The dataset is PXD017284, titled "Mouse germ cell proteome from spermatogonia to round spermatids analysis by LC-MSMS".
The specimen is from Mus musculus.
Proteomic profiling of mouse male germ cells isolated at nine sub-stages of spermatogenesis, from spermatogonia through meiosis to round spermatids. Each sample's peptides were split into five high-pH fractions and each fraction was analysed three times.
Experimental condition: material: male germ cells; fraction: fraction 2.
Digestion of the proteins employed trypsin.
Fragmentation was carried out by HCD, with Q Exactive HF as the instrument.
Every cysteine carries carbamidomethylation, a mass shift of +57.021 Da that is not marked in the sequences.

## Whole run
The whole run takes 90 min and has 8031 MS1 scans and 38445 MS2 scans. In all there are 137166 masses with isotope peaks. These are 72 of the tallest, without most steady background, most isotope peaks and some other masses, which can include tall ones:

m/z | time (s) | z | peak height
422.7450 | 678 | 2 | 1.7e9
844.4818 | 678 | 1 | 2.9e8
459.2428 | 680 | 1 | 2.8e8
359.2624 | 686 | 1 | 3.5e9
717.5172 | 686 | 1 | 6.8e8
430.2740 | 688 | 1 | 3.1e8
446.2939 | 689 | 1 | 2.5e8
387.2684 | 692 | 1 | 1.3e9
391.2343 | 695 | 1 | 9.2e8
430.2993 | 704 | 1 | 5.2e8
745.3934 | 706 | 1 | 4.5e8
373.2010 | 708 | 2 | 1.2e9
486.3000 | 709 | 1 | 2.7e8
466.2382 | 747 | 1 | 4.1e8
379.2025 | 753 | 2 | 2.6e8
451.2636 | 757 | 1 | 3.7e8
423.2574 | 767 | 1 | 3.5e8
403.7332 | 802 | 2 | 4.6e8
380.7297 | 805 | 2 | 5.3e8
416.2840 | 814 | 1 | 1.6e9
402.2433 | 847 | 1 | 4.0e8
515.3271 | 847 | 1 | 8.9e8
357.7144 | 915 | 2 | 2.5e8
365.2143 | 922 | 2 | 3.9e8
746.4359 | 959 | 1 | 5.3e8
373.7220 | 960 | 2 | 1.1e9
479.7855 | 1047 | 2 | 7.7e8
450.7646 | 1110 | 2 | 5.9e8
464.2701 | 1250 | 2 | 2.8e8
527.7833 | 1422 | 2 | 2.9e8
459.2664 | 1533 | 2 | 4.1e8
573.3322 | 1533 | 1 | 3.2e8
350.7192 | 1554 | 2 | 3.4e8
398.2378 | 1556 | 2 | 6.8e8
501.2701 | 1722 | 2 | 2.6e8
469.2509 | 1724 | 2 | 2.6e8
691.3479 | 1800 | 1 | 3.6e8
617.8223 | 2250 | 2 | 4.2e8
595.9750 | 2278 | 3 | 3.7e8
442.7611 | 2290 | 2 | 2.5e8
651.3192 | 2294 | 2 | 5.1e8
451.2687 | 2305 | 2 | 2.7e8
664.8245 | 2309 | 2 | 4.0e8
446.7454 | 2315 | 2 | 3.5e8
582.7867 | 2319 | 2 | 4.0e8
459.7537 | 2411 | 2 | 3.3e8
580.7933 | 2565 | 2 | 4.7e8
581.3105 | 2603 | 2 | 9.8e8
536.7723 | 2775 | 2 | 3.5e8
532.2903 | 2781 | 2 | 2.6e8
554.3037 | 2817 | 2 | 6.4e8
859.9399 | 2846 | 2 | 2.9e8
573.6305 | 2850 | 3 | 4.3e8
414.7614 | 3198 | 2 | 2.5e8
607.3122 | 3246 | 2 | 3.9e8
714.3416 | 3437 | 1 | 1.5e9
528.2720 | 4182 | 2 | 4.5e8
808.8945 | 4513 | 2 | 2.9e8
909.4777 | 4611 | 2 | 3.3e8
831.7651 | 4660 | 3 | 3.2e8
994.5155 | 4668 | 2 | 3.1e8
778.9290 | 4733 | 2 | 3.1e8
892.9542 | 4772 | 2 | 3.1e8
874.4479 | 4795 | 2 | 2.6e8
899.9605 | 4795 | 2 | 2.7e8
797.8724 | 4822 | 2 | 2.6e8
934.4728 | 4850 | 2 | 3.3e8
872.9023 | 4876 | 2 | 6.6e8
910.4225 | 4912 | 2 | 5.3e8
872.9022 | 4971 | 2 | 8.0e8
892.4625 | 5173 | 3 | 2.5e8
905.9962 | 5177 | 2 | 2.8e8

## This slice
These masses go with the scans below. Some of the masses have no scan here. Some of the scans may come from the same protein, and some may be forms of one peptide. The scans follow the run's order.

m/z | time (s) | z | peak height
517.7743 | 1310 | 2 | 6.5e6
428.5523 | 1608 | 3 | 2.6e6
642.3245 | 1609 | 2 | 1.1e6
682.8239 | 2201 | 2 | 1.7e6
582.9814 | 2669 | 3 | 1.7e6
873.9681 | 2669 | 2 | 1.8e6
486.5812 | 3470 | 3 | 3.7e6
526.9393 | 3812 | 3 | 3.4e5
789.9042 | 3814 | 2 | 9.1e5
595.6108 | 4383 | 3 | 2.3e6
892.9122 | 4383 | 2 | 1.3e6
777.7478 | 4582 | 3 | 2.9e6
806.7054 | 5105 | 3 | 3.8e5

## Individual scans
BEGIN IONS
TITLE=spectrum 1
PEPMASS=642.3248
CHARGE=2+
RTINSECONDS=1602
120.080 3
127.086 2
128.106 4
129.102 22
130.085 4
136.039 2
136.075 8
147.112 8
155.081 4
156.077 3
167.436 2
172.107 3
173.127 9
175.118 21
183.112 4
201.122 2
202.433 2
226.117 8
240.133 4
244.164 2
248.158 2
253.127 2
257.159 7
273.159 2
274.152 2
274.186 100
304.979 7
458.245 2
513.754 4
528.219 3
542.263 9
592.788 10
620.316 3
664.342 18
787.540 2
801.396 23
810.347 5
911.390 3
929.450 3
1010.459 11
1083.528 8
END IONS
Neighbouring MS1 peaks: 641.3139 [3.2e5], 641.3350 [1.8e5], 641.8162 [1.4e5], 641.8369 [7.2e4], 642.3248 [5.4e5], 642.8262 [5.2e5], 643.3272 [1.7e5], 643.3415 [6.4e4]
Peptide matches:
1. VTGPQHFQDVR (prob. 99%)
Source protein: NADPH-dependent diflavin oxidoreductase 1 (Ndor1, A2AI05)
What each peak is: 120.08 -> imm. F; 127.09 -> internal GP-CO; 155.08 -> internal GP; 173.13 -> a2; 175.12 -> y1; 183.11 -> b2-H2O; 201.12 -> b2; 226.12 -> internal PQ; 240.13 -> b3-H2O; 257.16 -> y2-NH3; 274.19 -> y2; 513.75 -> y8²⁺; 528.22 -> internal HFQD; 542.26 -> y9²⁺; 592.79 -> y10²⁺; 620.32 -> b6; 664.34 -> y5; 801.40 -> y6; 929.45 -> y7; 1010.46 -> b9; 1083.53 -> y9

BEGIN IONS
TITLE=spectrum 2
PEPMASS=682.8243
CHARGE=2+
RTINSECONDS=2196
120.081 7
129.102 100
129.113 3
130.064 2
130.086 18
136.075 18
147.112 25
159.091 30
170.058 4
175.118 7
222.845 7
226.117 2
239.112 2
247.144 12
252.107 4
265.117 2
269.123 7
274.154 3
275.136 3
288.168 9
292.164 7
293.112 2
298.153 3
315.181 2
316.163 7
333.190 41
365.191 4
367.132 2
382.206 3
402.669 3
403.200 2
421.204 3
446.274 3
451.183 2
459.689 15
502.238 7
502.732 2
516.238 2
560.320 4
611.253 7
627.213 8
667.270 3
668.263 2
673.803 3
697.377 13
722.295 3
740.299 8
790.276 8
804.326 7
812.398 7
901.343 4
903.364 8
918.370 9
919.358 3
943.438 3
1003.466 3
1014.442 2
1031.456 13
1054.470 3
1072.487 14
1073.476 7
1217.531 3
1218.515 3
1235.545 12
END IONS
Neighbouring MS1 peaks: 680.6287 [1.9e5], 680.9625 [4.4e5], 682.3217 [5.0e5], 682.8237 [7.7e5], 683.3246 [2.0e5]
Peptide matches:
1. KYEMDHNIWK selected as M+1 (prob. 99%)
Source protein: Nuclear pore complex protein Nup107 (Nup107, Q8BH74)
What each peak is: 129.10 -> y1-H2O; 130.09 -> y1-NH3; 136.08 -> imm. Y; 147.11 -> y1; 159.09 -> imm. W; 252.11 -> internal HN; 265.12 -> internal YE-CO; 274.15 -> b2-H2O; 275.14 -> b2-NH3; 292.16 -> b2; 293.11 -> internal YE; 315.18 -> y2-H2O; 316.16 -> y2-NH3; 333.19 -> y2; 365.19 -> internal HNI; 367.13 -> internal DHN; 402.67 -> b6²⁺; 403.20 -> b3-H2O; 421.20 -> b3; 446.27 -> y3; 451.18 -> b7-NH3²⁺; 459.69 -> b7²⁺; 516.24 -> b8²⁺; 560.32 -> y4; 667.27 -> b5; 673.80 -> p-NH3²⁺; 697.38 -> y5; 804.33 -> b6; 812.40 -> y6; 901.34 -> b7-NH3; 918.37 -> b7; 943.44 -> y7; 1003.47 -> a8; 1014.44 -> b8-NH3; 1031.46 -> b8; 1054.47 -> y8-H2O; 1072.49 -> y8; 1217.53 -> b9; 1218.52 -> y9-NH3; 1235.55 -> y9

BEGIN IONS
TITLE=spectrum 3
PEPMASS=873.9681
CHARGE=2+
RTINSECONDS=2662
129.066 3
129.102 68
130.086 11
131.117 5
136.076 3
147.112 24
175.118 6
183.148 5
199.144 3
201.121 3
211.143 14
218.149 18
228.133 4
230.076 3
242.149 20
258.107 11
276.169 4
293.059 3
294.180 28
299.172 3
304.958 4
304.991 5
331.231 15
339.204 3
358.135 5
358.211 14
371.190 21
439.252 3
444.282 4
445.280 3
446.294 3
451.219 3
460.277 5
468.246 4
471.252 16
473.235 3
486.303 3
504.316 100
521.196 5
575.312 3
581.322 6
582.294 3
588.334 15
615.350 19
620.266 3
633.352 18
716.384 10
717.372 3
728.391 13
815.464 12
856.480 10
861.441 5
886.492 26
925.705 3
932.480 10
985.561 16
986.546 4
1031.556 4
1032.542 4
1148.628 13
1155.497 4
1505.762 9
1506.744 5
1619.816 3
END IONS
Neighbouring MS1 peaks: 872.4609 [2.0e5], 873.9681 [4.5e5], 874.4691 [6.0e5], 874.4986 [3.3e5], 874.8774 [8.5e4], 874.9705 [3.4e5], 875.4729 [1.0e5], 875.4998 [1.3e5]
Peptide matches:
1. KINDQYVAVQGAELAK (prob. 99%)
Source protein: Transmembrane protein 168 (Tmem168, Q91VX9)
What each peak is: 129.10 -> y1-H2O; 130.09 -> y1-NH3; 136.08 -> imm. Y; 147.11 -> y1; 201.12 -> y2-NH3; 218.15 -> y2; 258.11 -> internal GAE; 299.17 -> internal AVQ; 331.23 -> y3; 339.20 -> b3-NH3; 358.14 -> internal NDQ; 371.19 -> internal GAEL; 460.28 -> y4; 471.25 -> b4; 521.20 -> internal NDQY; 582.29 -> b5-NH3; 588.33 -> y6; 716.38 -> y7; 815.46 -> y8; 861.44 -> b7; 886.49 -> y9; 932.48 -> b8; 985.56 -> y10; 1031.56 -> b9; 1148.63 -> y11; 1505.76 -> y14

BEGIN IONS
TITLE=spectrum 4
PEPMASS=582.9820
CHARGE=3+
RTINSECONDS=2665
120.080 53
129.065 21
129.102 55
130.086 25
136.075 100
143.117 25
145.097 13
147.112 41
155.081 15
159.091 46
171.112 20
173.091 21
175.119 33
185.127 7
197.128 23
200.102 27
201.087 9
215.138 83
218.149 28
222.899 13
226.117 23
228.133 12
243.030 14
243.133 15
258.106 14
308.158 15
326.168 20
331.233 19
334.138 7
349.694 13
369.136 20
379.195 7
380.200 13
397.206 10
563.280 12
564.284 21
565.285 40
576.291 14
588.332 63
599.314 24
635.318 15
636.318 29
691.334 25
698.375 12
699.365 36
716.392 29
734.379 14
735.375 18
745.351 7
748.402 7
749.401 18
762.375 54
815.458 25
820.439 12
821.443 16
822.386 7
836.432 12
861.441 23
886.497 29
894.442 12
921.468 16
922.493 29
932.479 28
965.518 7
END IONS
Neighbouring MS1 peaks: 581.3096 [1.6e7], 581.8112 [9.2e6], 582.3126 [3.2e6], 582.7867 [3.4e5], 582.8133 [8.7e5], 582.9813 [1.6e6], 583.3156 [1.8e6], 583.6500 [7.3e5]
Same neutral mass as scan 3, at another charge and at about the same time. Shared peaks include that scan's b8, y1, y2, y3, y6, y7, y8 and y9.
Peptide matches:
1. KINDQYVAVQGAELAK (prob. 99%)
Source protein: Transmembrane protein 168 (Tmem168, Q91VX9)
What each peak is: 129.10 -> y1-H2O; 130.09 -> y1-NH3; 136.08 -> imm. Y; 147.11 -> y1; 218.15 -> y2; 258.11 -> internal GAE; 331.23 -> y3; 349.69 -> y7-H2O²⁺; 588.33 -> y6; 599.31 -> b5; 698.38 -> y7-H2O; 699.37 -> y7-NH3; 716.39 -> y7; 734.38 -> a6; 745.35 -> b6-NH3; 762.38 -> b6; 815.46 -> y8; 861.44 -> b7; 886.50 -> y9; 932.48 -> b8

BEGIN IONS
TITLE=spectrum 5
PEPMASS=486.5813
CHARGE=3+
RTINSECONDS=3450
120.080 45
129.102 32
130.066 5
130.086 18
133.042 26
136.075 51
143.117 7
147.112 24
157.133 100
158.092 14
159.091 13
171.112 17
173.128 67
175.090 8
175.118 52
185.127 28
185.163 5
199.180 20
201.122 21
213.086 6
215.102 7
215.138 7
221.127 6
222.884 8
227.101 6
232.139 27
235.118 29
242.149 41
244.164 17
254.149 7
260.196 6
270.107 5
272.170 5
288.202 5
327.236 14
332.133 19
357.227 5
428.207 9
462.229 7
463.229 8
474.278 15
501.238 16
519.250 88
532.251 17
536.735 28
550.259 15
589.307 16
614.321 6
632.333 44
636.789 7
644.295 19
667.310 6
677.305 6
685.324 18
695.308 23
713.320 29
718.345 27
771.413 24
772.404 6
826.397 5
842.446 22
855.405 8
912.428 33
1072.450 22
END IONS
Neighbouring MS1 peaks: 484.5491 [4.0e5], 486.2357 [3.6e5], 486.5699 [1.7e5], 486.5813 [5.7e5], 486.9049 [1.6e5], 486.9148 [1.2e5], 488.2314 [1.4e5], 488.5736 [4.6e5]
Peptide matches:
1. HPDISYILGTEGR (prob. 99%)
Source protein: Nuclear pore complex protein Nup107 (Nup107, Q8BH74)
What each peak is: 136.08 -> imm. Y; 158.09 -> y1-NH3; 175.12 -> y1; 232.14 -> y2; 235.12 -> b2; 332.13 -> b3-H2O; 462.23 -> y4; 463.23 -> b4; 501.24 -> y5-H2O; 519.25 -> y5; 532.25 -> b5-H2O; 550.26 -> b5; 614.32 -> y6-H2O; 632.33 -> y6; 685.32 -> a6; 695.31 -> b6-H2O; 713.32 -> b6
Further peaks fit a co-eluting peptide: ALSLCGHEDWIR, 3+, precursor 486.24. Ions: 185.13 -> b2; 288.20 -> y2; 474.28 -> y3; 589.31 -> y4; 718.35 -> y5; 855.41 -> y6; 912.43 -> y7

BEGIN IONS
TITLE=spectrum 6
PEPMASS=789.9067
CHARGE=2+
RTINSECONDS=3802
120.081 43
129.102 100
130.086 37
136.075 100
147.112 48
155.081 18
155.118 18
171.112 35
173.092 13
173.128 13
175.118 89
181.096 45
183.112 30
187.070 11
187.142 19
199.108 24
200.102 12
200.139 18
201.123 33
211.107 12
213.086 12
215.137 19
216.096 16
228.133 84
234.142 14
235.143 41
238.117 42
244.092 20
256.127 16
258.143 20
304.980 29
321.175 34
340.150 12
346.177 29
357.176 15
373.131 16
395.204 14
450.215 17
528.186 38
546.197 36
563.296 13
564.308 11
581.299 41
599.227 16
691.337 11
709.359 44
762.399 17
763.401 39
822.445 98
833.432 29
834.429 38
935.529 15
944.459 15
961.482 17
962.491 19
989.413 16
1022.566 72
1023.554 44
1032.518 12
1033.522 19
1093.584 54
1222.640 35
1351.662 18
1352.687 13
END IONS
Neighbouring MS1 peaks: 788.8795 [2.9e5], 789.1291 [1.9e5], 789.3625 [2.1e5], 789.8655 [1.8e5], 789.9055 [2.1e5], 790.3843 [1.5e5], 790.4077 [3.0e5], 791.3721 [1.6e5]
Peptide matches:
1. LNEEASIIQSVGYR (prob. 99%)
Source protein: Breast cancer type 1 susceptibility protein homolog (Brca1, P48754)
What each peak is: 136.08 -> imm. Y; 175.12 -> y1; 200.14 -> a2; 211.11 -> b2-NH3; 228.13 -> b2; 340.15 -> b3-NH3; 357.18 -> b3; 373.13 -> internal NEE; 395.20 -> y3; 563.30 -> y5-H2O; 581.30 -> y5; 709.36 -> y6; 822.45 -> y7; 935.53 -> y8; 1022.57 -> y9; 1093.58 -> y10; 1222.64 -> y11; 1351.66 -> y12

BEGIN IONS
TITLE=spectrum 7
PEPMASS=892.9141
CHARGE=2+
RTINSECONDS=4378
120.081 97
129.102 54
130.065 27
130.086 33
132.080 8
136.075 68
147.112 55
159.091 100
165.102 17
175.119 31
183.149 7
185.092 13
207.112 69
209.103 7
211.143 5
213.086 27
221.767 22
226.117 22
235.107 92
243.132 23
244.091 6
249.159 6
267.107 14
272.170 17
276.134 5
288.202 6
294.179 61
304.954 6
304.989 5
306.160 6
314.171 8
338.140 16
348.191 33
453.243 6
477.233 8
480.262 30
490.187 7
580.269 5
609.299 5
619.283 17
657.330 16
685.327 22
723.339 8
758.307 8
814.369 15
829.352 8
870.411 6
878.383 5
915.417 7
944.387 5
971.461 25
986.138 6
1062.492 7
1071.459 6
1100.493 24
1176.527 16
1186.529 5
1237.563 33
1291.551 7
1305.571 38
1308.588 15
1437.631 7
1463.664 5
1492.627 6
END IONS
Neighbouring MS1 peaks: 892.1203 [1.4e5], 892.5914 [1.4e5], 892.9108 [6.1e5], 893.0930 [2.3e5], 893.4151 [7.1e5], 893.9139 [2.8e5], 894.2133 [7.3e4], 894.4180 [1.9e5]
Peptide matches:
1. AYLEAHETFNEWFK (prob. 99%)
Source protein: Nuclear pore complex protein Nup107 (Nup107, Q8BH74)
What each peak is: 120.08 -> imm. F; 129.10 -> y1-H2O; 130.09 -> y1-NH3; 136.08 -> imm. Y; 147.11 -> y1; 159.09 -> imm. W; 207.11 -> a2; 209.10 -> internal AH; 235.11 -> b2; 243.13 -> internal LE; 244.09 -> internal NE; 267.11 -> internal HE; 294.18 -> y2; 314.17 -> internal LEA; 348.19 -> b3; 477.23 -> b4; 480.26 -> y3; 609.30 -> y4; 619.28 -> y9²⁺; 657.33 -> a6; 685.33 -> b6; 723.34 -> y5; 814.37 -> b7; 870.41 -> y6; 915.42 -> b8; 971.46 -> y7; 1062.49 -> b9; 1100.49 -> y8; 1176.53 -> b10; 1237.56 -> y9; 1305.57 -> b11; 1308.59 -> y10; 1437.63 -> y11

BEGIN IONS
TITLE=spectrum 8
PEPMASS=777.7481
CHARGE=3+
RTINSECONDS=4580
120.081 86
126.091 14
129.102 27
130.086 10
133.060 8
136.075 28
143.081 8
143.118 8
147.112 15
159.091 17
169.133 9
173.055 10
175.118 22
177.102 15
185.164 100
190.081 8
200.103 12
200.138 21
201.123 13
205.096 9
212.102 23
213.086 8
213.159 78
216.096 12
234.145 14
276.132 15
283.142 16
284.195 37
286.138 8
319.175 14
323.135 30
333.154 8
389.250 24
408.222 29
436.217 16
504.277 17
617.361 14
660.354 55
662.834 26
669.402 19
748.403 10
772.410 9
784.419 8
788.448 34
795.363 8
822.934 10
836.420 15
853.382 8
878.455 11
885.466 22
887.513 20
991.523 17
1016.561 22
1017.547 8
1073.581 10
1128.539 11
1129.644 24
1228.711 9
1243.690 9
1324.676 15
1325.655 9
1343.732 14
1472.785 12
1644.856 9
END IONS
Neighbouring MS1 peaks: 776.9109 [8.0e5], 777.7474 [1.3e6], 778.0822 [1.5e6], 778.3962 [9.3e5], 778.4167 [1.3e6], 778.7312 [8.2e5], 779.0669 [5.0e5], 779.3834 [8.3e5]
Peptide matches:
1. LVAAGFQTAEDVLEVKPSELSK (prob. 99%)
Source protein: DNA repair protein RAD51 homolog 3 (Rad51c, Q924H5)
What each peak is: 120.08 -> imm. F; 129.10 -> y1-H2O; 130.09 -> y1-NH3; 143.08 -> internal AA; 147.11 -> y1; 177.10 -> internal GF-CO; 185.16 -> a2; 200.10 -> internal AAG; 201.12 -> internal LS; 205.10 -> internal GF; 213.16 -> b2; 234.15 -> y2; 276.13 -> internal FQ; 284.20 -> b3; 333.15 -> internal GFQ; 660.35 -> y6; 772.41 -> y14²⁺; 788.45 -> y7; 822.93 -> y15²⁺; 878.46 -> y16-NH3²⁺; 887.51 -> y8; 1016.56 -> y9; 1129.64 -> y10; 1228.71 -> y11; 1343.73 -> y12; 1472.79 -> y13; 1644.86 -> y15

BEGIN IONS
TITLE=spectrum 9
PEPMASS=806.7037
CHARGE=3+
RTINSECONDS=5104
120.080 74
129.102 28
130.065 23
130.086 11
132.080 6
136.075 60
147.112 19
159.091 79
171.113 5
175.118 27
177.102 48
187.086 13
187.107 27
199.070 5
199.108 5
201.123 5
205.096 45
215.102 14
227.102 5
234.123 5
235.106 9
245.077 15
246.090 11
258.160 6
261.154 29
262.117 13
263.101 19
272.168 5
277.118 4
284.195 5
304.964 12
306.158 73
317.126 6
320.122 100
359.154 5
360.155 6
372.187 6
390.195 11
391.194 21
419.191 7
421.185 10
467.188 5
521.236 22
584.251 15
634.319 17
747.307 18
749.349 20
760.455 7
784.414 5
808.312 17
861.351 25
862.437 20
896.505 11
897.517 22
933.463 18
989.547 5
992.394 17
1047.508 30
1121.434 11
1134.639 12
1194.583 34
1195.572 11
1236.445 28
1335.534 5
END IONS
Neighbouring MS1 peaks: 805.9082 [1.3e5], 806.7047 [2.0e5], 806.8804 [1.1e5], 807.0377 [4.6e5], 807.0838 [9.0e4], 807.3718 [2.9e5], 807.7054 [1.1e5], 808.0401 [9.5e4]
Peptide matches:
1. IGILDQSAVWVDEMNYYDMR (prob. 99%)
Source protein: Exocyst complex component 2 (Exoc2, Q9D4H1)
What each peak is: 136.08 -> imm. Y; 159.09 -> imm. W; 171.11 -> b2; 175.12 -> y1; 284.20 -> b3; 306.16 -> y2; 421.19 -> y3; 584.25 -> y4; 747.31 -> y5; 861.35 -> y6; 992.39 -> y7; 1121.43 -> y8; 1236.45 -> y9; 1335.53 -> y10

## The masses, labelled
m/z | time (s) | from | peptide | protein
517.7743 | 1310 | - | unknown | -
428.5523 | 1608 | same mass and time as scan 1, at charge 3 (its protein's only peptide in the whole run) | VTGPQHFQDVR | Ndor1 (rests on one peptide)
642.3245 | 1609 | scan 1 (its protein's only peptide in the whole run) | VTGPQHFQDVR | Ndor1 (rests on one peptide)
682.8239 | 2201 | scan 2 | KYEMDHNIWK selected as M+1 | Nup107
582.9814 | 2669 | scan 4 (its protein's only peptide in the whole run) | KINDQYVAVQGAELAK | Tmem168 (rests on one peptide)
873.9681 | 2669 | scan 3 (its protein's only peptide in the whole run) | KINDQYVAVQGAELAK | Tmem168 (rests on one peptide)
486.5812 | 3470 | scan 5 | HPDISYILGTEGR | Nup107
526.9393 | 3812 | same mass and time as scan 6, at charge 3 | LNEEASIIQSVGYR | Brca1
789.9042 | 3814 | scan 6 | LNEEASIIQSVGYR | Brca1
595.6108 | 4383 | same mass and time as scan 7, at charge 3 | AYLEAHETFNEWFK | Nup107
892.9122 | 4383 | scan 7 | AYLEAHETFNEWFK | Nup107
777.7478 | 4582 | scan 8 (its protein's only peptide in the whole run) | LVAAGFQTAEDVLEVKPSELSK | Rad51c (rests on one peptide)
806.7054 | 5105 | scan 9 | IGILDQSAVWVDEMNYYDMR | Exoc2

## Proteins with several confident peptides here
- Scans 2, 5 and 7: 3 peptides of Nuclear pore complex protein Nup107 (Nup107, Q8BH74). These scans cover residues 74-86, 753-766 and 795-804 of its 926 residues.